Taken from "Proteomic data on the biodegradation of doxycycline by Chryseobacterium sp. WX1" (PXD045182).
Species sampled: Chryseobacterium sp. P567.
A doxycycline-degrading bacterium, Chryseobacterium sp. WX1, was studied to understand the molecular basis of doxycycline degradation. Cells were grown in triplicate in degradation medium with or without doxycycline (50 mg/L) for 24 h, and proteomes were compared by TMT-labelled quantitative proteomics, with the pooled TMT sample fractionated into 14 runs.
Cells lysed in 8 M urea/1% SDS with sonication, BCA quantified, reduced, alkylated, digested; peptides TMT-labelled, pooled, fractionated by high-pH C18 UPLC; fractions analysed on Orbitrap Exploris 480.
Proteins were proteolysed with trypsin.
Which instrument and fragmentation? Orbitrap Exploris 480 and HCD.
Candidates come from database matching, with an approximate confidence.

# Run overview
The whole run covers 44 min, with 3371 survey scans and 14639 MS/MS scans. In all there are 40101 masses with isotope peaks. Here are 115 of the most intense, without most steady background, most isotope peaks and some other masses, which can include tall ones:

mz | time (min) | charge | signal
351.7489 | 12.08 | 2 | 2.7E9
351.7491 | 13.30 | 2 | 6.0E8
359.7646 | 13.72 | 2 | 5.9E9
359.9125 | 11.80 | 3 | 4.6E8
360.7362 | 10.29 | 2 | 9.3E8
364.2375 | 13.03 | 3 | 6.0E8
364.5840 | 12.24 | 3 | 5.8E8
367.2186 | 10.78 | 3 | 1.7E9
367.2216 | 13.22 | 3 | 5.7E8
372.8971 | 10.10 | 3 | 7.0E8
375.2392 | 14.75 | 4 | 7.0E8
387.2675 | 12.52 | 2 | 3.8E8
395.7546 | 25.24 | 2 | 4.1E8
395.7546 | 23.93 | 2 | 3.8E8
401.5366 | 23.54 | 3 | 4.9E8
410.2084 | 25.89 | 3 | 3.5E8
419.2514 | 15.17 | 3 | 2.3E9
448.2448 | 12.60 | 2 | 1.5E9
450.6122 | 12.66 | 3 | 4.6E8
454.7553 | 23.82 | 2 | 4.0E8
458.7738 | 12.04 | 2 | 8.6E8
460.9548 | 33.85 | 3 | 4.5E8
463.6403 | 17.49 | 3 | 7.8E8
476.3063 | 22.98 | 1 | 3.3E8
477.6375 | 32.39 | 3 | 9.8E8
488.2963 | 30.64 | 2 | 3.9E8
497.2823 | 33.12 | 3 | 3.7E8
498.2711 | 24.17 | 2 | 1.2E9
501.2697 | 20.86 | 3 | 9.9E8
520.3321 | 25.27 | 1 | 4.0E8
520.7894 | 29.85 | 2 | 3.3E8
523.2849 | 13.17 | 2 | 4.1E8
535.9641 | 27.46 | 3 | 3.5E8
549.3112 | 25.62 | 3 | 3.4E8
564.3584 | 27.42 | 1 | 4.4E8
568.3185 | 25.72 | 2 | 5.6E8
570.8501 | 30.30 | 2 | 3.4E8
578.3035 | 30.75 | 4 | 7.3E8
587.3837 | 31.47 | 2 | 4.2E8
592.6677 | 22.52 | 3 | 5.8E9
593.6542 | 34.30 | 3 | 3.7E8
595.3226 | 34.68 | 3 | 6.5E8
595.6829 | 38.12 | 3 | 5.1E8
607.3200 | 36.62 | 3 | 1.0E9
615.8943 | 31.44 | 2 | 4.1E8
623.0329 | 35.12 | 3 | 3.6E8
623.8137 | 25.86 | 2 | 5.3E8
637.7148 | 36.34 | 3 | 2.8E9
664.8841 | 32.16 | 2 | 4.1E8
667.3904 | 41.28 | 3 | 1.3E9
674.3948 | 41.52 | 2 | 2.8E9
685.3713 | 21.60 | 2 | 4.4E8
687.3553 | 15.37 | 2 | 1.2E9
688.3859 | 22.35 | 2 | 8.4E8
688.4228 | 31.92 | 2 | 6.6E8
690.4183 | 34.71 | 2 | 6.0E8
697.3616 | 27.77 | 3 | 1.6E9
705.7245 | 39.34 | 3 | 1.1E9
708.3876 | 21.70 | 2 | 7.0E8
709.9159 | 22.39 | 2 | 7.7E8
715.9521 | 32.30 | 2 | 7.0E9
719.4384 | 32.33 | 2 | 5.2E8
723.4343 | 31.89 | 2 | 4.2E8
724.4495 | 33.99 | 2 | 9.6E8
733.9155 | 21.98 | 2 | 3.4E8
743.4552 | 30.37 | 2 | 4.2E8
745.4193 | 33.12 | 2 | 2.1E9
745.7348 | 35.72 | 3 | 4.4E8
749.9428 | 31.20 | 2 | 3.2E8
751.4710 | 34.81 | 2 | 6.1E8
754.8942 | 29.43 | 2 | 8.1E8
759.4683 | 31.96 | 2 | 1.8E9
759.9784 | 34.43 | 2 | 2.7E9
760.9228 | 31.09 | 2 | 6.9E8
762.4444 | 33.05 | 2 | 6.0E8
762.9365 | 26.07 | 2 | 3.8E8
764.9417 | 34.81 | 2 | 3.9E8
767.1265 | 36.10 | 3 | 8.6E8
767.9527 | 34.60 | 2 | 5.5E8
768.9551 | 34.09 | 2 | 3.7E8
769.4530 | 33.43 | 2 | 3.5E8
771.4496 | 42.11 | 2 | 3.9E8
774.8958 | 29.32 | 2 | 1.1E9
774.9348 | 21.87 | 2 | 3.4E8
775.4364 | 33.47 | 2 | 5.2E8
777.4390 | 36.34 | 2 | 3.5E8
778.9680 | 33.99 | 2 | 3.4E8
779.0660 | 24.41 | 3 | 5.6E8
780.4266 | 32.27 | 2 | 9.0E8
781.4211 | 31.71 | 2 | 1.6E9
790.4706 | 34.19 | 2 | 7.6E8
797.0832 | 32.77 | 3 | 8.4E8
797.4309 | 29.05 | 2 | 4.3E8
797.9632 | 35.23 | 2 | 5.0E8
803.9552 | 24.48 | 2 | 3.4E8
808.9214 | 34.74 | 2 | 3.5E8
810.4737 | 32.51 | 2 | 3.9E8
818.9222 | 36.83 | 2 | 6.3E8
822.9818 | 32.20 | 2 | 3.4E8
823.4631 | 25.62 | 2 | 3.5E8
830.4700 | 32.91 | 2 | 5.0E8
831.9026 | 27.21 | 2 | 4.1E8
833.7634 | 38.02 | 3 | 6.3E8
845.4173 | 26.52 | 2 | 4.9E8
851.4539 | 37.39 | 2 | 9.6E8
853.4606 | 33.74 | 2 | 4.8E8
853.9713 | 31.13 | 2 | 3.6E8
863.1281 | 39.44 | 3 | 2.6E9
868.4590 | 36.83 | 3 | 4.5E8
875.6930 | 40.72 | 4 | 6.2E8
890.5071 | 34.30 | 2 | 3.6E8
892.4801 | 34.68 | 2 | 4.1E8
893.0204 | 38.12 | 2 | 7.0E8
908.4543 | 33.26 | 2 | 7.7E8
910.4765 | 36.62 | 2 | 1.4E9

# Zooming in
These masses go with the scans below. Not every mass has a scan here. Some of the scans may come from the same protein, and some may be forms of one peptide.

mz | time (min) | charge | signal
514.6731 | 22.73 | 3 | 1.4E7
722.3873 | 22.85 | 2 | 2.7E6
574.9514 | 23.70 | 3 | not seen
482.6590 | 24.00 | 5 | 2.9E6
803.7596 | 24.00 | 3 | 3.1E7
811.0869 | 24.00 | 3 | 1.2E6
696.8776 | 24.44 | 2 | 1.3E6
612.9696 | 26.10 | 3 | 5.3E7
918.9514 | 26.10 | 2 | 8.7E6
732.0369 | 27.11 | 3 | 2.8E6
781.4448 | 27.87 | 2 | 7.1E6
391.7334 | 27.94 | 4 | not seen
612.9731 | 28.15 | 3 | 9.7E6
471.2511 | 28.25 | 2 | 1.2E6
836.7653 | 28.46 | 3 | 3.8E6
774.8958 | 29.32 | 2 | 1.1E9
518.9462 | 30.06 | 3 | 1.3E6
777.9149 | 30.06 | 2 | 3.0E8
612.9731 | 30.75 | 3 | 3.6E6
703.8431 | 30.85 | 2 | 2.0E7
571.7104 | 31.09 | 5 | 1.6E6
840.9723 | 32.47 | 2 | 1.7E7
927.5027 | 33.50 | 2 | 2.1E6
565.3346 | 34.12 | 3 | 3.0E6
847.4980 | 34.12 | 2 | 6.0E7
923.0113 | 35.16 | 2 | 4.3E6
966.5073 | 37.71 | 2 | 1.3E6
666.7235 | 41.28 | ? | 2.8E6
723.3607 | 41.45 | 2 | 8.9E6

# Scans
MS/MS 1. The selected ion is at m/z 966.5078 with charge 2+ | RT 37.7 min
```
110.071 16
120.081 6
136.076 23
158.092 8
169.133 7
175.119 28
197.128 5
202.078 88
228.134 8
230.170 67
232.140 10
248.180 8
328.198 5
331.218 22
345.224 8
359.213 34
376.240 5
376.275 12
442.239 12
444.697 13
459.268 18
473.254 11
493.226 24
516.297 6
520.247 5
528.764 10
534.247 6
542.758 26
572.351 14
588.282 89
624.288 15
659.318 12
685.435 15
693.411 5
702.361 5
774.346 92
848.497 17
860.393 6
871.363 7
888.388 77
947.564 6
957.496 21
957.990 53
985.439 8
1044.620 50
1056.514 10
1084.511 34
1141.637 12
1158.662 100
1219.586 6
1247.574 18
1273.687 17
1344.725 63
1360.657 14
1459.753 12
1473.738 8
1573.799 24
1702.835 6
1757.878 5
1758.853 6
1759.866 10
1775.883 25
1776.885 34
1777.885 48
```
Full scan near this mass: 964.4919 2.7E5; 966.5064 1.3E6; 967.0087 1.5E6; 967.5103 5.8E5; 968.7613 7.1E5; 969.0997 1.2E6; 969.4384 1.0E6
Fragment matches: 136.076 (immonium Y); 158.092 (y1-NH3); 169.133 (internal PV-CO); 175.119 (y1); 197.128 (internal PV); 228.134 (internal IN); 230.170 (whole tag); 232.140 (y2); 328.198 (y3-NH3); 331.218 (a1); 345.224 (y3); 359.213 (b1); 442.239 (y4-NH3); 459.268 (y4); 473.254 (b2); 572.351 (y5); 588.282 (b3); 659.318 (b4); 685.435 (y6); 774.346 (b5); 848.497 (y7); 860.393 (a6); 871.363 (b6-NH3); 888.388 (b6); 947.564 (y8); 957.496 (p-H2O²⁺); 957.990 (p-NH3²⁺); 985.439 (b7); 1044.620 (y9); 1056.514 (a8); 1084.511 (b8); 1141.637 (y10-NH3); 1158.662 (y10); 1219.586 (a9); 1247.574 (b9); 1273.687 (y11); 1344.725 (y12); 1360.657 (b10); 1459.753 (y13); 1473.738 (b11); 1573.799 (y14); 1757.878 (b14)
Suggested sequence: [TMT6plex]-ENDADNPVYLINLGR (secure, 99%)
Source protein: HmuY protein (EU348_08885, A0A411DLP6, Chryseobacterium indologenes)

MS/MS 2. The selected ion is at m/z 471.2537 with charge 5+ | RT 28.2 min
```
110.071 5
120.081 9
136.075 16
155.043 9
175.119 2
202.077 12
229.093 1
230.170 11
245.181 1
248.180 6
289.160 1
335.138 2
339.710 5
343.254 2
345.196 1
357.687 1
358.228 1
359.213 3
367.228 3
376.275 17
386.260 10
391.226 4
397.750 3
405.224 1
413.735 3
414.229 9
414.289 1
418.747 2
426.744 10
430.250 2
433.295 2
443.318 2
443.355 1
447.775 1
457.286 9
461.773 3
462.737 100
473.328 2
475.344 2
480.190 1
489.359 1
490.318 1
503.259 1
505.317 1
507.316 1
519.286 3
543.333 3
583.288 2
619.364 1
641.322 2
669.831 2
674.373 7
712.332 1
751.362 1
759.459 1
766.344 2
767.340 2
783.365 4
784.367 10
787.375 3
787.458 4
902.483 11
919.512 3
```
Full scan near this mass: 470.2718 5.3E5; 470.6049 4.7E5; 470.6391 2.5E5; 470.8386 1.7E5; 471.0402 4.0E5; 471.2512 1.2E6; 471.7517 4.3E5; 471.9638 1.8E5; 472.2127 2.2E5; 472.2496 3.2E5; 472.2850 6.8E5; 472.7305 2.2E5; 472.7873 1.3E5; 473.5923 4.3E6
Fragment matches: 136.075 (immonium Y); 230.170 (whole tag); 345.196 (b1); 376.275 (y1); 461.773 (b4²⁺); 475.344 (y2); 519.286 (b5²⁺); 641.322 (b7²⁺); 669.831 (b8²⁺); 751.362 (b9²⁺)
Suggested sequence: [TMT6plex]-DYGK[TMT6plex]DEDGYVNYVK[TMT6plex] (probable, 85%)
Source protein: Glutamate dehydrogenase (EU348_18330, A0A411DRP5, Chryseobacterium indologenes)

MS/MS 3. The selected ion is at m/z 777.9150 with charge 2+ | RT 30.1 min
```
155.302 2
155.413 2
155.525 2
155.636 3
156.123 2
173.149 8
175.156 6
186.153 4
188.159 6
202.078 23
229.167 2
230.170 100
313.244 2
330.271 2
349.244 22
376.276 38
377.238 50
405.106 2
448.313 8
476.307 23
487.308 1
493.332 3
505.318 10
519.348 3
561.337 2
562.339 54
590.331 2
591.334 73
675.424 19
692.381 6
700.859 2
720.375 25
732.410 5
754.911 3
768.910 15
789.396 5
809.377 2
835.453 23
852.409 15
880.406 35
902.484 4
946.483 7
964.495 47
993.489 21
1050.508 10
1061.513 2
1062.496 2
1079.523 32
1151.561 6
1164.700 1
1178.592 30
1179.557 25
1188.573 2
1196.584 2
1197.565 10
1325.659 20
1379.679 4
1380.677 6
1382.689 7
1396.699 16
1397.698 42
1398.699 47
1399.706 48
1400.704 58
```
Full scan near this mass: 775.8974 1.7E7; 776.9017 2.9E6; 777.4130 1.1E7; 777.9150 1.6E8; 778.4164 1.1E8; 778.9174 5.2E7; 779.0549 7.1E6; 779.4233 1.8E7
Fragment matches: 230.170 (whole tag); 349.244 (a1); 376.276 (y1); 377.238 (b1); 405.106 (internal DEC[Carbamidomethyl]); 448.313 (a2); 476.307 (b2); 487.308 (y2-H2O); 505.318 (y2); 562.339 (y3); 591.334 (b3); 675.424 (y4); 692.381 (a4); 720.375 (b4); 768.910 (p-H2O²⁺); 835.453 (y5); 852.409 (a5); 880.406 (b5); 946.483 (y6-H2O); 964.495 (y6); 993.489 (b6); 1050.508 (b7); 1061.513 (y7-H2O); 1062.496 (y7-NH3); 1079.523 (y7); 1151.561 (a8); 1178.592 (y8); 1179.557 (b8)
Suggested sequence: [TMT6plex]-FVDEC[Carbamidomethyl]IGEK[TMT6plex] (secure, 99%)
Source protein: Phosphoglycerate kinase (pgk, A0A411DS32, Chryseobacterium indologenes)

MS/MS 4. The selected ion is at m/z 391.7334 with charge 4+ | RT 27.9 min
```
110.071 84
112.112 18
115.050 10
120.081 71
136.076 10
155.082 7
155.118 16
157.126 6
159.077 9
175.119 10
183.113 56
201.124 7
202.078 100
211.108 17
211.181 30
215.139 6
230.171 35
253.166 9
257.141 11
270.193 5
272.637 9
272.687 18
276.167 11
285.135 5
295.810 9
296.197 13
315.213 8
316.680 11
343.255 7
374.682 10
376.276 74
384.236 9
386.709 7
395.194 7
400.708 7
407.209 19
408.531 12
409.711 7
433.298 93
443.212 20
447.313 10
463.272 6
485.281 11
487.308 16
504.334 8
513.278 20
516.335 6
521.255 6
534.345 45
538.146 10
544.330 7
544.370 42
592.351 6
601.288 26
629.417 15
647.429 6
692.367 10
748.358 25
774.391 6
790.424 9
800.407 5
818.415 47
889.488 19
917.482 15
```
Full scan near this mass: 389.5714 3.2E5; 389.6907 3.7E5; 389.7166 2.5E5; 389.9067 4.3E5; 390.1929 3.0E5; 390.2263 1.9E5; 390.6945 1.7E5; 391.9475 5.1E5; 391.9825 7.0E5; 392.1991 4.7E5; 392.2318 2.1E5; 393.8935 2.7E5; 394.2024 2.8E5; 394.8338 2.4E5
Fragment matches: 120.081 (immonium F); 230.171 (whole tag); 253.166 (b2-NH3); 257.141 (b4²⁺); 270.193 (b2); 315.213 (y4-H2O²⁺); 376.276 (y1); 384.236 (b3); 400.708 (b7-H2O²⁺); 409.711 (b7²⁺); 433.298 (y2); 485.281 (a4); 513.278 (b4); 516.335 (y3-H2O); 534.345 (y3); 629.417 (y4-H2O); 647.429 (y4); 790.424 (a7); 800.407 (b7-H2O); 818.415 (b7); 889.488 (a8); 917.482 (b8)
Suggested sequence: IRNEFTGVLTGK[TMT6plex] (secure, 99%)
Source protein: Glutamate dehydrogenase (EU348_18330, A0A411DRP5, Chryseobacterium indologenes)

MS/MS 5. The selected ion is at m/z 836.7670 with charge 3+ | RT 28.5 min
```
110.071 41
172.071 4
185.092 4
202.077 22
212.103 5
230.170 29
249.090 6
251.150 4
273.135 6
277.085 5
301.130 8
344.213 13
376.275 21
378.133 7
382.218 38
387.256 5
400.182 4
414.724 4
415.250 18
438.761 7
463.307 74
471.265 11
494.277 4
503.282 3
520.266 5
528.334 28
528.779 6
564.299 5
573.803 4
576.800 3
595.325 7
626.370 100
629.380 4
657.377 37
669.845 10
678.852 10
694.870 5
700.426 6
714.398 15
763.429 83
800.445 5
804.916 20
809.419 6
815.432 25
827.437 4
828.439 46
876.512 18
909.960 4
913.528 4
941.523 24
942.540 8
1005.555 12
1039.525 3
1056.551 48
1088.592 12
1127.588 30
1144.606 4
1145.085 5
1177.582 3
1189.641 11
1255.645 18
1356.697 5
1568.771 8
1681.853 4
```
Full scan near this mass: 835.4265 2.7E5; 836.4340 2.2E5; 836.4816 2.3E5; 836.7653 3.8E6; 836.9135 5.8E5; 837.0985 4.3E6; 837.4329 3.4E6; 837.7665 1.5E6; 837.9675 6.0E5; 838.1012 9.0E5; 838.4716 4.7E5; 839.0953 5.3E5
Fragment matches: 110.071 (immonium H); 172.071 (internal GN); 230.170 (whole tag); 249.090 (internal TM[Oxidation]); 251.150 (internal IH); 273.135 (internal HY-CO); 277.085 (internal M[Oxidation]E); 301.130 (internal HY); 344.213 (b1); 376.275 (y1); 378.133 (internal TM[Oxidation]E); 382.218 (y4²⁺); 387.256 (a2); 400.182 (internal GNID); 415.250 (b2); 438.761 (y5²⁺); 463.307 (y2); 494.277 (y6-H2O²⁺); 503.282 (y6²⁺); 528.334 (b3); 576.800 (y7²⁺); 626.370 (y3); 629.380 (a4); 657.377 (b4); 714.398 (b5); 763.429 (y4); 800.445 (a6); 815.432 (p-CH4SO³⁺); 828.439 (b6); 876.512 (y5); 913.528 (a7); 941.523 (b7); 1005.555 (y6); 1039.525 (b8-NH3); 1056.551 (b8); 1088.592 (y7-CH4SO); 1127.588 (b9); 1189.641 (y8-CH4SO); 1255.645 (b10); 1356.697 (b11); 1568.771 (b13-CH4SO); 1681.853 (b14-CH4SO)
Suggested sequence: [TMT6plex]-NALEGNIDAQTM[Oxidation]EIHYSK[TMT6plex] (secure, 99%)
Source protein: Superoxide dismutase (EU348_12600, A0A411DNS1, Chryseobacterium indologenes)

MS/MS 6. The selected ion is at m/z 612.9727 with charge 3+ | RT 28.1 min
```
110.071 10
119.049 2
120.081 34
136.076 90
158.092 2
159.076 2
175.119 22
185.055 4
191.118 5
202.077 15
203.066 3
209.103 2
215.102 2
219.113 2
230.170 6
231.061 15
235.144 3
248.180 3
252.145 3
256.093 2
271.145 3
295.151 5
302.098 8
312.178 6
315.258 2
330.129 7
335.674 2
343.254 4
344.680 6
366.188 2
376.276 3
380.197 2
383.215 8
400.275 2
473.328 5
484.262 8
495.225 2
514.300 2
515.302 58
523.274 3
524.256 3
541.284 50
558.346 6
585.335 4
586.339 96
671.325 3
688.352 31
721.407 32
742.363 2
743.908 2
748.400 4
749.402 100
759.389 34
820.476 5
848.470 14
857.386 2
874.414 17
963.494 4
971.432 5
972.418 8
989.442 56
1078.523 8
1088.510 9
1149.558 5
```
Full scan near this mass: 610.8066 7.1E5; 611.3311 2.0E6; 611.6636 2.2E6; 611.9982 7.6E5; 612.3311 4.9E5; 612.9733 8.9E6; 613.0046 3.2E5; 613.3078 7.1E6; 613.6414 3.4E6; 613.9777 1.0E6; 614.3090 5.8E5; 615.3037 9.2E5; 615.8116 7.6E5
Fragment matches: 110.071 (immonium H); 120.081 (immonium F); 136.076 (immonium Y); 158.092 (y1-NH3); 159.076 (internal GT); 175.119 (y1); 191.118 (internal AF-CO); 203.066 (internal N[Deamidated]D-CO); 209.103 (internal AH); 215.102 (internal VN[Deamidated]); 219.113 (internal AF); 230.170 (whole tag); 231.061 (internal N[Deamidated]D); 271.145 (y5²⁺); 295.151 (y2-NH3); 302.098 (internal N[Deamidated]DA); 312.178 (y2); 315.258 (a1); 330.129 (internal VN[Deamidated]D); 335.674 (y6-H2O²⁺); 343.254 (b1); 344.680 (y6²⁺); 366.188 (y3-NH3); 380.197 (y7²⁺); 383.215 (y3); 400.275 (b2); 484.262 (y4); 495.225 (y9²⁺); 515.302 (b3); 523.274 (y5-H2O); 524.256 (y5-NH3); 541.284 (y5); 558.346 (a4); 586.339 (b4); 671.325 (y6-NH3); 688.352 (y6); 721.407 (a5); 742.363 (y7-NH3); 749.402 (b5); 759.389 (y7); 820.476 (a6); 848.470 (b6); 857.386 (y8-NH3); 874.414 (y8); 963.494 (b7); 971.432 (y9-H2O); 972.418 (y9-NH3); 989.442 (y9); 1078.523 (b8); 1088.510 (y10); 1149.558 (b9)
Suggested sequence: [TMT6plex]-LGDAYVN[Deamidated]DAFGTAHR (secure, 99%)
Source protein: Phosphoglycerate kinase (pgk, A0A411DS32, Chryseobacterium indologenes)

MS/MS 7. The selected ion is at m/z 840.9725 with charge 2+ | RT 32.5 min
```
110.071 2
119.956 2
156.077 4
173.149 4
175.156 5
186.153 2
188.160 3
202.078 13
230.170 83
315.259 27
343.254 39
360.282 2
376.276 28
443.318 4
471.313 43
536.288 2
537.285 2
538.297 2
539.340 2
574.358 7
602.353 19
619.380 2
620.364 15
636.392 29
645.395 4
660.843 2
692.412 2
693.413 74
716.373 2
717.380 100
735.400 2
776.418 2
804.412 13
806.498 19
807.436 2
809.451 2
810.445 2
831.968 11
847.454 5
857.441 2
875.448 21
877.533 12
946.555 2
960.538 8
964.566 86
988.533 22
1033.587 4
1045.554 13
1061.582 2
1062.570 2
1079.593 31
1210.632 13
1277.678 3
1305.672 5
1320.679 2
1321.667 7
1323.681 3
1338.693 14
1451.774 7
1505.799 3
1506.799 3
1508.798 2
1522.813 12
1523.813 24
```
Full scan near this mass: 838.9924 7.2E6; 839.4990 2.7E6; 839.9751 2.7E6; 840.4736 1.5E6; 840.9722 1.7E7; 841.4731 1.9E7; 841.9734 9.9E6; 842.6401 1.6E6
Fragment matches: 230.170 (whole tag); 315.259 (a1); 343.254 (b1); 376.276 (y1); 443.318 (a2); 471.313 (b2); 539.340 (y2); 574.358 (a3); 602.353 (b3); 636.392 (y3); 660.843 (y10-H2O²⁺); 693.413 (y4); 717.380 (b4); 776.418 (a5); 804.412 (b5); 806.498 (y5); 831.968 (p-H2O²⁺); 847.454 (a6); 857.441 (b6-H2O); 875.448 (b6); 877.533 (y6); 946.555 (y7-H2O); 960.538 (a7); 964.566 (y7); 988.533 (b7); 1045.554 (b8); 1061.582 (y8-H2O); 1062.570 (y8-NH3); 1079.593 (y8); 1210.632 (y9); 1277.678 (a10); 1305.672 (b10); 1320.679 (y10-H2O); 1321.667 (y10-NH3); 1338.693 (y10)
Suggested sequence: [TMT6plex]-IQMN[Deamidated]SAIGPYK[TMT6plex] (secure, 99%)
Source protein: Glutamate dehydrogenase (EU348_18330, A0A411DRP5, Chryseobacterium indologenes)

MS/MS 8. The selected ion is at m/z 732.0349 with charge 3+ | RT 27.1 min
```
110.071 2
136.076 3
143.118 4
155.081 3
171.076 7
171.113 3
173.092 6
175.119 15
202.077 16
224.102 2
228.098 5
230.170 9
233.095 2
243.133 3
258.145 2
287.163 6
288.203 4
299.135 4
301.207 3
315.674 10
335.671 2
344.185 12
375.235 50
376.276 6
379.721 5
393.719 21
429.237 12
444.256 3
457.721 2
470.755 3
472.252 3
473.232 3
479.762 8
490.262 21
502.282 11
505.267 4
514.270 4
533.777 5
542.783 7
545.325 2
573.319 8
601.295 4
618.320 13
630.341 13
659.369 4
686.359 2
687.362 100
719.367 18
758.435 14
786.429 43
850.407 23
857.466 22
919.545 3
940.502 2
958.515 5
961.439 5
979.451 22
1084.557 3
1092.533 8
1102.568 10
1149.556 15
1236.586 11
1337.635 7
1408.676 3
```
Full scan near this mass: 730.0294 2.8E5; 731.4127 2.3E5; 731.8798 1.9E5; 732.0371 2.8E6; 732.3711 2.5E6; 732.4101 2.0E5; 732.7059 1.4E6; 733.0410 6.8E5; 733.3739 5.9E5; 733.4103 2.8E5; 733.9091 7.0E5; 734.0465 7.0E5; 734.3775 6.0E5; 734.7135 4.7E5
Fragment matches: 143.118 (internal VA-CO); 155.081 (internal AT-H2O); 171.113 (internal VA); 173.092 (internal AT); 175.119 (y1); 230.170 (whole tag); 233.095 (internal MT); 243.133 (internal LE); 258.145 (internal SGL); 288.203 (y2); 301.207 (b1); 375.235 (y3); 472.252 (y4-H2O); 473.232 (y4-NH3); 490.262 (y4); 502.282 (b3); 545.325 (a4); 573.319 (b4); 601.295 (y5-NH3); 618.320 (y5); 630.341 (b5); 659.369 (a6); 687.362 (b6); 719.367 (y6); 758.435 (a7); 786.429 (b7); 850.407 (y7); 857.466 (b8); 940.502 (b9-H2O); 958.515 (b9); 961.439 (y8-H2O); 979.451 (y8); 1084.557 (b11-H2O); 1092.533 (y9); 1102.568 (b11); 1149.556 (y10); 1236.586 (y11); 1337.635 (y12); 1408.676 (y13)
Suggested sequence: [TMT6plex]-ASNAGGVATSGLEMTQN[Deamidated]SIR (secure, 99%)
Source protein: Glutamate dehydrogenase (EU348_18330, A0A411DRP5, Chryseobacterium indologenes)

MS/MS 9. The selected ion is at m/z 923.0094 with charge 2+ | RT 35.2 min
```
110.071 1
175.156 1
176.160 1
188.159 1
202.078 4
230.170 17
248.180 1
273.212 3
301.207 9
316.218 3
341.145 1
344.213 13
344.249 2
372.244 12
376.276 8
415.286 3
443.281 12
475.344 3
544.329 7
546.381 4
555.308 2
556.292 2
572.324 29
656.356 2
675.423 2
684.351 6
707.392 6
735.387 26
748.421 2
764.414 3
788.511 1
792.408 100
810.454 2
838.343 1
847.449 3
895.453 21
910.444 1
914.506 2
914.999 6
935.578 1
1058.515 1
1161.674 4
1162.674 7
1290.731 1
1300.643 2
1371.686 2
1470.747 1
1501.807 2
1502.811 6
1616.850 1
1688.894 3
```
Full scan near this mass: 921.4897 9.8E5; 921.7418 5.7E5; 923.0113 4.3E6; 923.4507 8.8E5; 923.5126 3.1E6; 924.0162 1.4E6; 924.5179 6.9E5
Fragment matches: 230.170 (whole tag); 316.218 (a1); 341.145 (internal PNE); 344.213 (b1); 376.276 (y1); 475.344 (y2); 546.381 (y3); 555.308 (b3); 656.356 (a4); 675.423 (y4); 684.351 (b4); 788.511 (y5); 910.444 (b6); 914.506 (p-NH3²⁺); 935.578 (y6); 1161.674 (y8); 1501.807 (y11)
Suggested sequence: [TMT6plex]-NPNEPEFLQ[Deamidated]AVK[TMT6plex] (secure, 99%)
Source protein: Glutamate dehydrogenase (EU348_18330, A0A411DRP5, Chryseobacterium indologenes)

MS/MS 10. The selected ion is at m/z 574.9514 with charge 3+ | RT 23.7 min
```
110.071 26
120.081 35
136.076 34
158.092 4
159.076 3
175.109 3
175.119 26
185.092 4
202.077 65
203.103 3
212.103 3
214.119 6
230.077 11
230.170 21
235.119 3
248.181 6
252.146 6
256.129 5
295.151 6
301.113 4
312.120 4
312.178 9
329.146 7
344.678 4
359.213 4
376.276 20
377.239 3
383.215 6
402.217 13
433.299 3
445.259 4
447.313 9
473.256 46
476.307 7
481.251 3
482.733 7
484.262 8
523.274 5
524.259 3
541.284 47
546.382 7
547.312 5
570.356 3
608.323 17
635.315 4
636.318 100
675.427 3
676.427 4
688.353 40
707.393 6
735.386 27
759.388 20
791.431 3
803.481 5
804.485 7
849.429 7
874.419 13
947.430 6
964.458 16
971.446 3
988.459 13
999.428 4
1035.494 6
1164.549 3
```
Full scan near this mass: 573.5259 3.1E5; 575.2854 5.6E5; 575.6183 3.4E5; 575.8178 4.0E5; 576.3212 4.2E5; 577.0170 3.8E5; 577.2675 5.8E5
Compared with scan 6, this peptide measures about 114.06 Da lighter. Shared peaks include scan 6's y2, y3, y4, y5, y6, y6²⁺, y7 and y8. Moved by the same mass: that scan's b7 to 849.429 (b6 here), b8 to 964.458 (b7 here), b9 to 1035.494 (b8 here).
Fragment matches: 110.071 (immonium H); 120.081 (immonium F); 136.076 (immonium Y); 158.092 (y1-NH3); 159.076 (internal GT); 175.119 (y1); 214.119 (internal VN); 230.077 (internal ND); 230.170 (whole tag); 295.151 (y2-NH3); 301.113 (internal NDA); 312.178 (y2); 329.146 (internal VND); 344.678 (y6²⁺); 383.215 (y3); 402.217 (b2); 445.259 (a3); 473.256 (b3); 484.262 (y4); 523.274 (y5-H2O); 524.259 (y5-NH3); 541.284 (y5); 608.323 (a4); 636.318 (b4); 688.353 (y6); 707.393 (a5); 735.386 (b5); 759.388 (y7); 849.429 (b6); 874.419 (y8); 947.430 (b7-NH3); 964.458 (b7); 988.459 (y9); 1035.494 (b8); 1164.549 (b9-H2O)
Suggested sequence: [TMT6plex]-GDAYVNDAFGTAHR (secure, 99%)
Source protein: Phosphoglycerate kinase (pgk, A0A411DS32, Chryseobacterium indologenes)

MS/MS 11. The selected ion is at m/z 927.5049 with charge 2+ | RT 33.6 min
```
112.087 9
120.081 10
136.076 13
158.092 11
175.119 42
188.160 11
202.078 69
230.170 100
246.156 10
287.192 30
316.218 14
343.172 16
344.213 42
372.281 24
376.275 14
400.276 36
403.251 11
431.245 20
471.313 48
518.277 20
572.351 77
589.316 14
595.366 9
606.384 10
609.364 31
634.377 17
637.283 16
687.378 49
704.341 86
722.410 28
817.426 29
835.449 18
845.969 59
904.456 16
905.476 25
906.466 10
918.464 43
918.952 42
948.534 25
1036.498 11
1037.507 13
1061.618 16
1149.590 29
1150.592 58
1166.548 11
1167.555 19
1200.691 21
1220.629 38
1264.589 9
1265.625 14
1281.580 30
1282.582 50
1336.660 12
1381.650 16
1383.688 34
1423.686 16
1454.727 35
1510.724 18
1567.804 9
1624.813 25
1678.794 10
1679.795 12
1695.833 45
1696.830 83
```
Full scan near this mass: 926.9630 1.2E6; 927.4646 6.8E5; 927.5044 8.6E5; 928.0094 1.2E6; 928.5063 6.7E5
Fragment matches: 112.087 (immonium R-NH3); 136.076 (immonium Y); 230.170 (whole tag); 287.192 (b1); 372.281 (a2); 400.276 (b2); 471.313 (b3); 606.384 (a4); 609.364 (b10²⁺); 634.377 (b4); 637.283 (y6); 722.410 (b12²⁺); 835.449 (b7); 906.466 (y8); 948.534 (b8); 1061.618 (b9); 1200.691 (b10-NH3); 1220.629 (y12); 1383.688 (y13); 1454.727 (y14); 1567.804 (y15)
Suggested sequence: [TMT6plex]-GLAYGGSLIRPEATGY (secure, 99%)
Source protein: Glutamate dehydrogenase (EU348_18330, A0A411DRP5, Chryseobacterium indologenes)

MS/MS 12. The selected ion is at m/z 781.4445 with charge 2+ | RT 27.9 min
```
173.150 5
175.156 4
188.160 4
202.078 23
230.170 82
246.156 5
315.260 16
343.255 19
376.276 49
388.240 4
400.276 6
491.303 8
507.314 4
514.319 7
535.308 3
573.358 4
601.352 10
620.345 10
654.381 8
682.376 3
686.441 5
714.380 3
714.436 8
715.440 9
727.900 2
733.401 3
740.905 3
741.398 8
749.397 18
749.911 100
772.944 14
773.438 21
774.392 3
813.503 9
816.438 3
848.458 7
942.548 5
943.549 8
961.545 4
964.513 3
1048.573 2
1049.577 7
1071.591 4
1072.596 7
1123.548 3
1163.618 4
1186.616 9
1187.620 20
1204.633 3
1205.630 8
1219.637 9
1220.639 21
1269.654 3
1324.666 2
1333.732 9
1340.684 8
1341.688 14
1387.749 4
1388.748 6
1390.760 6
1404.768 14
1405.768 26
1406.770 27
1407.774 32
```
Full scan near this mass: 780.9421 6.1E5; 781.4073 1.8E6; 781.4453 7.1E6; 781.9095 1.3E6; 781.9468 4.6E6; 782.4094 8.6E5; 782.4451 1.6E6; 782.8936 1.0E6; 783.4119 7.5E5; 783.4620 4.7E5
Fragment matches: 230.170 (whole tag); 315.260 (a1); 343.255 (b1); 376.276 (y1); 400.276 (b2); 491.303 (y2); 514.319 (b3); 573.358 (a4); 601.352 (b4); 620.345 (y3); 686.441 (a5); 714.436 (b5); 813.503 (b6); 848.458 (y5); 942.548 (b7); 961.545 (y6); 1048.573 (y7); 1071.591 (b8); 1186.616 (b9); 1219.637 (y9)
Suggested sequence: [TMT6plex]-IGNSLVEEDK[TMT6plex] (secure, 99%)
Source protein: Phosphoglycerate kinase (pgk, A0A411DS32, Chryseobacterium indologenes)

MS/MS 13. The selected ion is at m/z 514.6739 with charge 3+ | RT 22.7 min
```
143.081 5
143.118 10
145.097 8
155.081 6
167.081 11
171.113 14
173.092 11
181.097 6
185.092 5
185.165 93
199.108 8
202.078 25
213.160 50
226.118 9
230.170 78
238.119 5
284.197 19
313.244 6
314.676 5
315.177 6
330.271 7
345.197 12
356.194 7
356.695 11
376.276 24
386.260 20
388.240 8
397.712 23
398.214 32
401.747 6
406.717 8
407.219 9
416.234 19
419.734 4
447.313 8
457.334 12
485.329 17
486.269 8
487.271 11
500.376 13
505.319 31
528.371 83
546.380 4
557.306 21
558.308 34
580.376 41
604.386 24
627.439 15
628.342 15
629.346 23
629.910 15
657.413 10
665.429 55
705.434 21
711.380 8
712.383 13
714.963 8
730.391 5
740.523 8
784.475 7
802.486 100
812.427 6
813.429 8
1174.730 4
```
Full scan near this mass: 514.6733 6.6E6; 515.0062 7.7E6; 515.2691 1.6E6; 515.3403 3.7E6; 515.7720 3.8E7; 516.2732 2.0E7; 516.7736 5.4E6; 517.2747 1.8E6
Fragment matches: 143.118 (internal VA-CO); 171.113 (internal VA); 181.097 (internal PT-H2O); 185.165 (a2); 199.108 (internal PT); 213.160 (b2); 230.170 (whole tag); 284.197 (b3); 376.276 (y1); 401.747 (y5²⁺); 457.334 (internal VK[TMT6plex]); 505.319 (y2); 528.371 (internal AVK[TMT6plex]); 580.376 (y6²⁺); 604.386 (y3); 627.439 (internal VAVK[TMT6plex]); 629.910 (y7²⁺); 665.429 (y8²⁺); 705.434 (y4); 714.963 (y9²⁺); 740.523 (b5); 784.475 (y5-H2O); 802.486 (y5)
Suggested sequence: IVAVK[TMT6plex]PTVEK[TMT6plex] (secure, 99%)
Source protein: Phosphoglycerate kinase (pgk, A0A411DS32, Chryseobacterium indologenes)

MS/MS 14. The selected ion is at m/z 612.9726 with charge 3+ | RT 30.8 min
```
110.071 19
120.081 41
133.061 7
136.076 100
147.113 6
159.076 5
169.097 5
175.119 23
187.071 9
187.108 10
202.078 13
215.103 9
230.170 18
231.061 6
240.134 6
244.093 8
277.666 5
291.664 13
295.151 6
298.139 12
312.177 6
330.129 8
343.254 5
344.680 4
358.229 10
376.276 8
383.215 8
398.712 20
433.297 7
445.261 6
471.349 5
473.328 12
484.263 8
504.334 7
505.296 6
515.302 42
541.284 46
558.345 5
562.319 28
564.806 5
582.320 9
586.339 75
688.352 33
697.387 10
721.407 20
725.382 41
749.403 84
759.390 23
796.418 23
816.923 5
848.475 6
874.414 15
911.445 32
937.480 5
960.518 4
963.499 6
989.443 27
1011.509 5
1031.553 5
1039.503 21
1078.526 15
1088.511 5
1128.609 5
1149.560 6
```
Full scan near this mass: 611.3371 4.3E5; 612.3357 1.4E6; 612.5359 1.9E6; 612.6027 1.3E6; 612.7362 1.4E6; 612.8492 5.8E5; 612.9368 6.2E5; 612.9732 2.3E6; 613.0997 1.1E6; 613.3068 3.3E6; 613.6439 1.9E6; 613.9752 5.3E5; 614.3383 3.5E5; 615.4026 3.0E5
The same precursor as scan 6, but 3 min later. The peaks in common include scan 6's y4, y5, y6, y6²⁺, y7, y8, y9 and y10.
Fragment matches: 110.071 (immonium H); 120.081 (immonium F); 136.076 (immonium Y); 159.076 (internal GT); 175.119 (y1); 187.071 (internal DA); 187.108 (internal VN[Deamidated]-CO); 215.103 (internal VN[Deamidated]); 230.170 (whole tag); 231.061 (internal N[Deamidated]D); 244.093 (internal GDA); 295.151 (y2-NH3); 312.177 (y2); 330.129 (internal VN[Deamidated]D); 343.254 (b1); 344.680 (y6²⁺); 383.215 (y3); 484.263 (y4); 515.302 (b3); 541.284 (y5); 558.345 (a4); 586.339 (b4); 688.352 (y6); 721.407 (a5); 749.403 (b5); 759.390 (y7); 848.475 (b6); 874.414 (y8); 963.499 (b7); 989.443 (y9); 1078.526 (b8); 1088.511 (y10); 1149.560 (b9)
Suggested sequence: [TMT6plex]-LGDAYVN[Deamidated]DAFGTAHR (secure, 99%)
Source protein: Phosphoglycerate kinase (pgk, A0A411DS32, Chryseobacterium indologenes)

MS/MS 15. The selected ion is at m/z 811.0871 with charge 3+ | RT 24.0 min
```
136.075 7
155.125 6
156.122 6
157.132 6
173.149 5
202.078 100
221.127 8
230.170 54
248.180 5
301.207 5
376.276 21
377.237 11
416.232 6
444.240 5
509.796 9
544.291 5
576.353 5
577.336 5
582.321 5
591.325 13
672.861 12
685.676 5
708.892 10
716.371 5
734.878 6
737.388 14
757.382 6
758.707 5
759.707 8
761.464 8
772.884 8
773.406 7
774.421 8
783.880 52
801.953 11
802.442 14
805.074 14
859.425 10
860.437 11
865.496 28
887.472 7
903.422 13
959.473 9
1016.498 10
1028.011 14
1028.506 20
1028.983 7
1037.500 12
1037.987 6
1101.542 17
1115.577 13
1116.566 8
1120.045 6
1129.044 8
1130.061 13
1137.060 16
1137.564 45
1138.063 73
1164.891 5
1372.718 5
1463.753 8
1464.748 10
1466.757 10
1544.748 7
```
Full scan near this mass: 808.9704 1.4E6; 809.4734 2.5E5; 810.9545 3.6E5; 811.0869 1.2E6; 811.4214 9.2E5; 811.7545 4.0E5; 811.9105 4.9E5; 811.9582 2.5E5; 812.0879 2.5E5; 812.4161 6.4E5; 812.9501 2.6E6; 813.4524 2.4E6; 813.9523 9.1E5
Fragment matches: no assignments
Suggested sequence: unidentified

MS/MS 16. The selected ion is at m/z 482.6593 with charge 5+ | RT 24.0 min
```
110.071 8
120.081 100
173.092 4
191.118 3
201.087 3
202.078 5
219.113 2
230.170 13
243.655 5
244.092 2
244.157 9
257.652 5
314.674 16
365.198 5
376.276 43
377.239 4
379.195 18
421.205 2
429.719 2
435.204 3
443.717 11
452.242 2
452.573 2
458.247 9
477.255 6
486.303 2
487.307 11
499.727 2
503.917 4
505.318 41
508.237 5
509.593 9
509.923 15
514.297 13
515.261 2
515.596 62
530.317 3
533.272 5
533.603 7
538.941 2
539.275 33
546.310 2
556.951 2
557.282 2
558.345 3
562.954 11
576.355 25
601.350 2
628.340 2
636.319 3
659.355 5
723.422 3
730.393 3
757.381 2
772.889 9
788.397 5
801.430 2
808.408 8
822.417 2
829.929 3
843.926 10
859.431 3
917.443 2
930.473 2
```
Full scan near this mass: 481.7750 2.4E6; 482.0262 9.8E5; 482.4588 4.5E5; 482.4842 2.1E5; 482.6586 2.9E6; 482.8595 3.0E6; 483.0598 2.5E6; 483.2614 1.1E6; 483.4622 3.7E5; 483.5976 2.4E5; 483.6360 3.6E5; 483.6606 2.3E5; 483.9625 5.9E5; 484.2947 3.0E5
Fragment matches: 110.071 (immonium H); 120.081 (immonium F); 173.092 (internal AE-CO); 191.118 (internal AF-CO); 201.087 (internal AE); 219.113 (internal AF); 230.170 (whole tag); 244.092 (internal NE); 244.157 (y2-H2O²⁺); 257.652 (b2²⁺); 314.674 (b3²⁺); 376.276 (y1); 377.239 (b1); 379.195 (b4²⁺); 435.204 (b5-NH3²⁺); 443.717 (b5²⁺); 458.247 (b7³⁺); 477.255 (b8³⁺); 486.303 (a2); 487.307 (y2-H2O); 499.727 (b6-NH3²⁺); 505.318 (y2); 508.237 (b6²⁺); 514.297 (b2); 515.596 (b9³⁺); 530.317 (internal K[TMT6plex]GD); 539.275 (b10³⁺); 558.345 (y3-H2O); 562.954 (b11³⁺); 576.355 (y3); 601.350 (internal K[TMT6plex]GDA); 628.340 (b3); 659.355 (internal EK[TMT6plex]GD); 723.422 (y4); 757.381 (b4); 772.889 (b9²⁺); 808.408 (b10²⁺); 843.926 (b11²⁺)
Suggested sequence: [TMT6plex]-FHNEEEK[TMT6plex]GDAAFAEK[TMT6plex] (secure, 99%)
Source protein: Phosphoglycerate kinase (pgk, A0A411DS32, Chryseobacterium indologenes)

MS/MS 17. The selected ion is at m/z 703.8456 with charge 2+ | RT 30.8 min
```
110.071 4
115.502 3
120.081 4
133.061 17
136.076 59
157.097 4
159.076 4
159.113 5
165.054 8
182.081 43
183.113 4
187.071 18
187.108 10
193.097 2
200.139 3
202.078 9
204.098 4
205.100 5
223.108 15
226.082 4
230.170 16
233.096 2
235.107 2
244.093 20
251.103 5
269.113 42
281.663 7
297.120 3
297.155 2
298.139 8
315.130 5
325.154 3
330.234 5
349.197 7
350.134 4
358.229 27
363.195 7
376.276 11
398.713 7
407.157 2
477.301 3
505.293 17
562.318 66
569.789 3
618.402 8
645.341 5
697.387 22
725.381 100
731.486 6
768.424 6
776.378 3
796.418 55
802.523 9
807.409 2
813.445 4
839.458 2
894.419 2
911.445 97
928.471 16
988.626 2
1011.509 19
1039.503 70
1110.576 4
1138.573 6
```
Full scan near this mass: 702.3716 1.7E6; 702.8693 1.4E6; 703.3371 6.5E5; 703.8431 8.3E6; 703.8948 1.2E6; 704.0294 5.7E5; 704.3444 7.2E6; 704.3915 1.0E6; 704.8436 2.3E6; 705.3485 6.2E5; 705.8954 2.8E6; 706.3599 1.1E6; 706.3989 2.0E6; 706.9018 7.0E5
Fragment matches: 120.081 (immonium F); 136.076 (immonium Y); 159.076 (internal AD-CO); 159.113 (internal VS-CO); 182.081 (y1); 187.071 (internal AD); 187.108 (internal VS); 230.170 (whole tag); 235.107 (internal YA); 244.093 (internal DQ); 251.103 (y2-H2O); 269.113 (y2); 315.130 (internal ADQ); 330.234 (a1); 350.134 (internal YAD); 358.229 (b1); 407.157 (internal GYAD); 477.301 (a2); 505.293 (b2); 562.318 (b3); 697.387 (a4); 725.381 (b4); 768.424 (a5); 796.418 (b5); 894.419 (b6-NH3); 911.445 (b6); 1011.509 (a7); 1039.503 (b7); 1110.576 (a8); 1138.573 (b8)
Suggested sequence: [TMT6plex]-QFGYADQVSY (secure, 99%)
Source protein: Phosphoglycerate kinase (pgk, A0A411DS32, Chryseobacterium indologenes)

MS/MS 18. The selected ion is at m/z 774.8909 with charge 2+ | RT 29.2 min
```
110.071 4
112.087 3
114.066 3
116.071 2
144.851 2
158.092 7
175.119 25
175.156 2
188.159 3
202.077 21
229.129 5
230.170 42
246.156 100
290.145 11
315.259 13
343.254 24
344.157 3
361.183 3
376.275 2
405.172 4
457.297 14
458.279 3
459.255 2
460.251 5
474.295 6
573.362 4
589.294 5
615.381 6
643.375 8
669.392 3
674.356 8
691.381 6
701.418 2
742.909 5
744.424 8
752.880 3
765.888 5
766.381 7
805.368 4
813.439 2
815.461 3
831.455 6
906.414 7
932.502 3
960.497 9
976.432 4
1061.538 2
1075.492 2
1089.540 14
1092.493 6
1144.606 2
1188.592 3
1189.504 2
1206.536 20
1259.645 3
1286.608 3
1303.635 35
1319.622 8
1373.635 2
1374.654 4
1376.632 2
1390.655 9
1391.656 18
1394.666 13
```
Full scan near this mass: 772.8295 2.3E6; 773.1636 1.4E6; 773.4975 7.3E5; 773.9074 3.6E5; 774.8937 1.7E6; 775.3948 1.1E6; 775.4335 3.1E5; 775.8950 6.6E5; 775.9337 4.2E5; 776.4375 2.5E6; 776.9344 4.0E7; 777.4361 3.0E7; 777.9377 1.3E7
Fragment matches: 112.087 (immonium R-NH3); 158.092 (y1-NH3); 175.119 (y1); 229.129 (y2-NH3); 230.170 (whole tag); 246.156 (y2); 315.259 (a1); 343.254 (b1); 344.157 (y3-NH3); 361.183 (y3); 457.297 (b2); 460.251 (y4); 589.294 (y5); 615.381 (a3); 643.375 (b3); 744.424 (b4); 765.888 (p-H2O²⁺); 766.381 (p-NH3²⁺); 805.368 (y7); 813.439 (b5-H2O); 831.455 (b5); 906.414 (y8); 932.502 (a6); 960.497 (b6); 1061.538 (a7); 1089.540 (b7); 1092.493 (y9); 1189.504 (y10-NH3); 1206.536 (y10); 1286.608 (b9-NH3); 1303.635 (b9)
Suggested sequence: [TMT6plex]-LNWTSEEVDAR (probable, 90%)
Source protein: Glutamate dehydrogenase (EU348_18330, A0A411DRP5, Chryseobacterium indologenes)

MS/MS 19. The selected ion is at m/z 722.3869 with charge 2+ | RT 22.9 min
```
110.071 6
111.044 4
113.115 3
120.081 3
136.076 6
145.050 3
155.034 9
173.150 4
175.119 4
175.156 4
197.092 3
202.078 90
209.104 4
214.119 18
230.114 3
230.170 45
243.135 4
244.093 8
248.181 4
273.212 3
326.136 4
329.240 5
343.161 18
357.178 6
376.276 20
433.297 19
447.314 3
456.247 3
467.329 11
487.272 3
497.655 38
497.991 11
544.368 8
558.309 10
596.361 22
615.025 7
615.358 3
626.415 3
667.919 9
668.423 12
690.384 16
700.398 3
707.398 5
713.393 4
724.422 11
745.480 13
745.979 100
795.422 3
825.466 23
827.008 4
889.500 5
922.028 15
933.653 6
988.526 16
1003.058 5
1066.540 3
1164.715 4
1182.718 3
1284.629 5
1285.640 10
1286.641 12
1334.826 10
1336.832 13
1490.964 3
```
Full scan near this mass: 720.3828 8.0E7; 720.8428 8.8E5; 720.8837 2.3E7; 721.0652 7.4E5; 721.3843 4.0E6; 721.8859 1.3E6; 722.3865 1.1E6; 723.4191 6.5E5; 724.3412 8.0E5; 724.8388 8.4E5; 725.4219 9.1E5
Fragment matches: 136.076 (immonium Y); 197.092 (b2-NH3); 214.119 (b2); 230.170 (whole tag); 326.136 (b3-NH3); 343.161 (b3); 357.178 (internal NEL); 376.276 (y1); 433.297 (y2); 456.247 (b4); 596.361 (y3); 707.398 (y4-NH3); 724.422 (y4); 825.466 (y5); 988.526 (y6)
Suggested sequence: VNELYTQYGK[TMT6plex] (secure, 99%)
Source protein: DUF3828 domain-containing protein (EU348_02710, A0A411DIC4, Chryseobacterium indologenes)

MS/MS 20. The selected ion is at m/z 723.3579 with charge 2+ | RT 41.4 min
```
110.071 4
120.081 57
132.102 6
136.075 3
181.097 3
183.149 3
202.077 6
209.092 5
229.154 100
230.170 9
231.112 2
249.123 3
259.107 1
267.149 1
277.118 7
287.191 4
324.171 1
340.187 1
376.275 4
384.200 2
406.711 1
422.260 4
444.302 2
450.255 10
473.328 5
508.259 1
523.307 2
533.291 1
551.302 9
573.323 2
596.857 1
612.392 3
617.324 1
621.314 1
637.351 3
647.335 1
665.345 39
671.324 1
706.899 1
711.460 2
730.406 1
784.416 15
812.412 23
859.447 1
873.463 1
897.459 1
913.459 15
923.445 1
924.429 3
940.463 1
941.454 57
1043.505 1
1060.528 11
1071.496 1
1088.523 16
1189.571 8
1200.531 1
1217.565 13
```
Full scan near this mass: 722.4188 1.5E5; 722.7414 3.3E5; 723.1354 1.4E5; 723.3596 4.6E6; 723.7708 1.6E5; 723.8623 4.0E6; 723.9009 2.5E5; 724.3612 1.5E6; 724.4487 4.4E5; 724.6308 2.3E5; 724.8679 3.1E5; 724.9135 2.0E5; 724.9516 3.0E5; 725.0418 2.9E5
Fragment matches: 120.081 (immonium F); 132.102 (y1); 136.075 (immonium Y); 229.154 (y2); 230.170 (whole tag); 249.123 (internal FE-CO); 259.107 (internal FE-H2O); 277.118 (internal FE); 287.191 (b1); 340.187 (y3-H2O); 422.260 (a2); 450.255 (b2); 523.307 (a3); 533.291 (b3-H2O); 551.302 (b3); 637.351 (a4); 647.335 (b4-H2O); 665.345 (b4); 784.416 (a5); 812.412 (b5); 913.459 (a6); 923.445 (b6-H2O); 924.429 (b6-NH3); 941.454 (b6); 1060.528 (a7); 1071.496 (b7-NH3); 1088.523 (b7); 1189.571 (a8); 1200.531 (b8-NH3); 1217.565 (b8)
Suggested sequence: [TMT6plex]-GYTNFEFEPL (secure, 98%)
Source protein: HmuY protein (EU348_08885, A0A411DLP6, Chryseobacterium indologenes)

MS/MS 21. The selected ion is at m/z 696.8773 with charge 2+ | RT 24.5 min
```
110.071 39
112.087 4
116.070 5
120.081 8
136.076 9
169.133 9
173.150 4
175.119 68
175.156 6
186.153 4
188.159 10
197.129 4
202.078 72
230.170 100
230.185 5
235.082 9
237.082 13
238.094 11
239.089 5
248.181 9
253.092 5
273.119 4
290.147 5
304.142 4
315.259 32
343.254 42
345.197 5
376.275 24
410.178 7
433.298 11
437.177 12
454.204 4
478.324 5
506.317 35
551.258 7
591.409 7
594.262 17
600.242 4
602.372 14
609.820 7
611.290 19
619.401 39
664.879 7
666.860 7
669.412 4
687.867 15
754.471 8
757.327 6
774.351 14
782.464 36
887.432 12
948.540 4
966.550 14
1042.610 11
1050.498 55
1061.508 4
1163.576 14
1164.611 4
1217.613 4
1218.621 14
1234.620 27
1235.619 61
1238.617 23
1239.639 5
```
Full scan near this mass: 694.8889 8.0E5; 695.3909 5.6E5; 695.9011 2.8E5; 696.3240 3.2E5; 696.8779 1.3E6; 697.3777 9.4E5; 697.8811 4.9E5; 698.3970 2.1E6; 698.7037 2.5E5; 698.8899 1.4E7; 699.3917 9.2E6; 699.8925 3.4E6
Fragment matches: 110.071 (immonium H); 112.087 (immonium R-NH3); 136.076 (immonium Y); 175.119 (y1); 230.170 (whole tag); 253.092 (internal HD); 273.119 (y2-NH3); 290.147 (y2); 315.259 (a1); 343.254 (b1); 410.178 (y3-NH3); 437.177 (internal PSHD); 478.324 (a2); 506.317 (b2); 591.409 (a3); 594.262 (y5-NH3); 609.820 (b8²⁺); 611.290 (y5); 619.401 (b3); 687.867 (p-H2O²⁺); 754.471 (a4); 757.327 (y6-NH3); 774.351 (y6); 782.464 (b4); 887.432 (y7); 948.540 (b6-H2O); 966.550 (b6); 1050.498 (y8)
Suggested sequence: [TMT6plex]-IYIYPSHDR (uncertain, 50%) / [TMT6plex]-LYIYPSHDR (uncertain, 50%)
Source protein: Alpha-N-arabinofuranosidase (EU348_20855, A0A411DT00, Chryseobacterium indologenes)

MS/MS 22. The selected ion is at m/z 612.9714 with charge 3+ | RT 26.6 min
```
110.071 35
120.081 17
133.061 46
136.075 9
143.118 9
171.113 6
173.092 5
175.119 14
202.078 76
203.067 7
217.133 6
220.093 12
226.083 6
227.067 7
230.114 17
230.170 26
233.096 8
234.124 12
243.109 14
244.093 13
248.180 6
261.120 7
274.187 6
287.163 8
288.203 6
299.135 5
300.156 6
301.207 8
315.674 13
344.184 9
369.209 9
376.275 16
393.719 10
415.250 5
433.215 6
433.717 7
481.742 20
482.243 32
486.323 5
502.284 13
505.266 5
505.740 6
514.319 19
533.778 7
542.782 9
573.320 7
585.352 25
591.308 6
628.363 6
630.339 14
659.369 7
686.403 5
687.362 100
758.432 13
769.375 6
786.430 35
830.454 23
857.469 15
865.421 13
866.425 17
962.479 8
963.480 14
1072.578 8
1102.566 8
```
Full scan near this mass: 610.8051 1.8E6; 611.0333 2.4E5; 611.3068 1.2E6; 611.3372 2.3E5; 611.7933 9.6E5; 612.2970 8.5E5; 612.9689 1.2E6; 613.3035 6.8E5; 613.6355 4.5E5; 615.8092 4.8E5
Relative to scan 8, the neutral mass is about 357.19 Da lighter. The peaks in common include scan 8's b1, b3, b4, b5, b6, b7, b8 and b11.
Fragment matches: 133.061 (y1); 230.170 (whole tag); 243.109 (y2-H2O); 244.093 (y2-NH3); 261.120 (y2); 300.156 (internal GLE); 301.207 (b1); 502.284 (b3); 573.320 (b4); 630.339 (b5); 659.369 (a6); 687.362 (b6); 758.432 (a7); 786.430 (b7); 857.469 (b8); 1102.566 (b11)
Suggested sequence: [TMT6plex]-ASNAGGVATSGLEMTQN (secure, 99%)
Source protein: Glutamate dehydrogenase (EU348_18330, A0A411DRP5, Chryseobacterium indologenes)

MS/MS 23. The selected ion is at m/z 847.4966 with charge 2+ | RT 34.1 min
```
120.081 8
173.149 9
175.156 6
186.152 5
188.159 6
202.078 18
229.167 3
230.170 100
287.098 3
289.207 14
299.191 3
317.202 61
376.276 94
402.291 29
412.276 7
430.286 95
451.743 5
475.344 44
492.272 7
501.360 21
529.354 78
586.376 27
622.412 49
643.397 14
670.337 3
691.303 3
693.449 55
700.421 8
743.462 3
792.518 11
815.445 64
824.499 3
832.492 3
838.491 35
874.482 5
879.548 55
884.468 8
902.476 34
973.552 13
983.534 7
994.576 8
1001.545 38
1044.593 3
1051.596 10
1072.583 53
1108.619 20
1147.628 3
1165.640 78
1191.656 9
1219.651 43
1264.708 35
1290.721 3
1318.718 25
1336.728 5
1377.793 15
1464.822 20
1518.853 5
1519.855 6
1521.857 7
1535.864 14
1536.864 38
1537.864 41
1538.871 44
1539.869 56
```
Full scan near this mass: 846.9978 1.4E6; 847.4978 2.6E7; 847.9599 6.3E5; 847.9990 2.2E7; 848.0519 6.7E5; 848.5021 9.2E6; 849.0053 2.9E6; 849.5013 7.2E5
Fragment matches: 120.081 (immonium F); 230.170 (whole tag); 287.098 (internal GGGD); 289.207 (a1); 317.202 (b1); 376.276 (y1); 402.291 (a2); 412.276 (b2-H2O); 430.286 (b2); 475.344 (y2); 501.360 (a3); 529.354 (b3); 586.376 (b4); 622.412 (y3); 643.397 (b5); 693.449 (y4); 700.421 (b6); 792.518 (y5); 815.445 (b7); 838.491 (p-H2O²⁺); 874.482 (a8); 879.548 (y6); 884.468 (b8-H2O); 902.476 (b8); 973.552 (a9); 983.534 (b9-H2O); 994.576 (y7); 1001.545 (b9); 1044.593 (a10); 1051.596 (y8); 1072.583 (b10); 1108.619 (y9); 1147.628 (y10-H2O); 1165.640 (y10); 1191.656 (a11); 1219.651 (b11); 1264.708 (y11); 1290.721 (a12); 1318.718 (b12); 1377.793 (y12)
Suggested sequence: [TMT6plex]-SLVGGGDSVAFVK[TMT6plex] (secure, 99%)
Source protein: Phosphoglycerate kinase (pgk, A0A411DS32, Chryseobacterium indologenes)

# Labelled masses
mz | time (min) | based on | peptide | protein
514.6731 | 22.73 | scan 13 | IVAVK[TMT6plex]PTVEK[TMT6plex] | pgk
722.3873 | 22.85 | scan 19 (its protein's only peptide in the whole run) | VNELYTQYGK[TMT6plex] | DUF3828 domain-containing protein (A0A411DIC4) (rests on one peptide)
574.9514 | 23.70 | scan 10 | [TMT6plex]-GDAYVNDAFGTAHR | pgk
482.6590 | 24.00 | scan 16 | [TMT6plex]-FHNEEEK[TMT6plex]GDAAFAEK[TMT6plex] | pgk
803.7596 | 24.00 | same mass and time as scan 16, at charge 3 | [TMT6plex]-FHNEEEK[TMT6plex]GDAAFAEK[TMT6plex] | pgk
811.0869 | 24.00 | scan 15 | no label | -
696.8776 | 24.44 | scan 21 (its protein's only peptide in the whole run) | [TMT6plex]-IYIYPSHDR (I or L uncertain) | Alpha-N-arabinofuranosidase (A0A411DT00) (rests on one peptide)
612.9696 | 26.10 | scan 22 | [TMT6plex]-ASNAGGVATSGLEMTQN | Glutamate dehydrogenase (A0A411DRP5)
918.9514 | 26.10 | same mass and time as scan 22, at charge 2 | [TMT6plex]-ASNAGGVATSGLEMTQN | Glutamate dehydrogenase (A0A411DRP5)
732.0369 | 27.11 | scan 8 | [TMT6plex]-ASNAGGVATSGLEMTQN[Deamidated]SIR | Glutamate dehydrogenase (A0A411DRP5)
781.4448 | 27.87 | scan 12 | [TMT6plex]-IGNSLVEEDK[TMT6plex] | pgk
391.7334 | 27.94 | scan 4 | IRNEFTGVLTGK[TMT6plex] | Glutamate dehydrogenase (A0A411DRP5)
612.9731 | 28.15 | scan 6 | [TMT6plex]-LGDAYVN[Deamidated]DAFGTAHR | pgk
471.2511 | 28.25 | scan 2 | [TMT6plex]-DYGK[TMT6plex]DEDGYVNYVK[TMT6plex] | Glutamate dehydrogenase (A0A411DRP5)
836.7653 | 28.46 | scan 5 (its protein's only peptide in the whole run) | [TMT6plex]-NALEGNIDAQTM[Oxidation]EIHYSK[TMT6plex] | Superoxide dismutase (A0A411DNS1) (rests on one peptide)
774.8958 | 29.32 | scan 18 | [TMT6plex]-LNWTSEEVDAR | Glutamate dehydrogenase (A0A411DRP5)
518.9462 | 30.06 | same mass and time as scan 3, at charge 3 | [TMT6plex]-FVDEC[Carbamidomethyl]IGEK[TMT6plex] | pgk
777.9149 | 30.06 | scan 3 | [TMT6plex]-FVDEC[Carbamidomethyl]IGEK[TMT6plex] | pgk
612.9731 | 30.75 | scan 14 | [TMT6plex]-LGDAYVN[Deamidated]DAFGTAHR | pgk
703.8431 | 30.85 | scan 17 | [TMT6plex]-QFGYADQVSY | pgk
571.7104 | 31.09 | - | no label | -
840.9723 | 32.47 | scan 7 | [TMT6plex]-IQMN[Deamidated]SAIGPYK[TMT6plex] | Glutamate dehydrogenase (A0A411DRP5)
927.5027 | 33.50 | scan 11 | [TMT6plex]-GLAYGGSLIRPEATGY | Glutamate dehydrogenase (A0A411DRP5)
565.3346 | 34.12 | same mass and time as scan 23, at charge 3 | [TMT6plex]-SLVGGGDSVAFVK[TMT6plex] | pgk
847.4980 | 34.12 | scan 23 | [TMT6plex]-SLVGGGDSVAFVK[TMT6plex] | pgk
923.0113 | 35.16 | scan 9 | [TMT6plex]-NPNEPEFLQ[Deamidated]AVK[TMT6plex] | Glutamate dehydrogenase (A0A411DRP5)
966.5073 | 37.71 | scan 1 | [TMT6plex]-ENDADNPVYLINLGR | HmuY protein (A0A411DLP6)
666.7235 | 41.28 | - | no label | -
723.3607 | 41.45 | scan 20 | [TMT6plex]-GYTNFEFEPL | HmuY protein (A0A411DLP6)

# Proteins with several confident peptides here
- Scans 1 and 20: 2 peptides of HmuY protein (EU348_08885, A0A411DLP6, Chryseobacterium indologenes). These scans cover residues 147-161 and 363-372 of its 372 residues.
- Scans 2, 4, 7, 8, 9, 11, 18 and 22: 8 peptides of Glutamate dehydrogenase (EU348_18330, A0A411DRP5, Chryseobacterium indologenes). These scans cover residues 21-32, 85-95, 189-216, 375-405 and 419-432 of its 452 residues.
- Scans 3, 6, 10, 12, 13, 14, 16, 17 and 23: 8 peptides of Phosphoglycerate kinase (pgk, A0A411DS32, Chryseobacterium indologenes). These scans cover residues 36-45, 89-97, 118-132, 136-150, 234-243 and 349-371 of its 396 residues.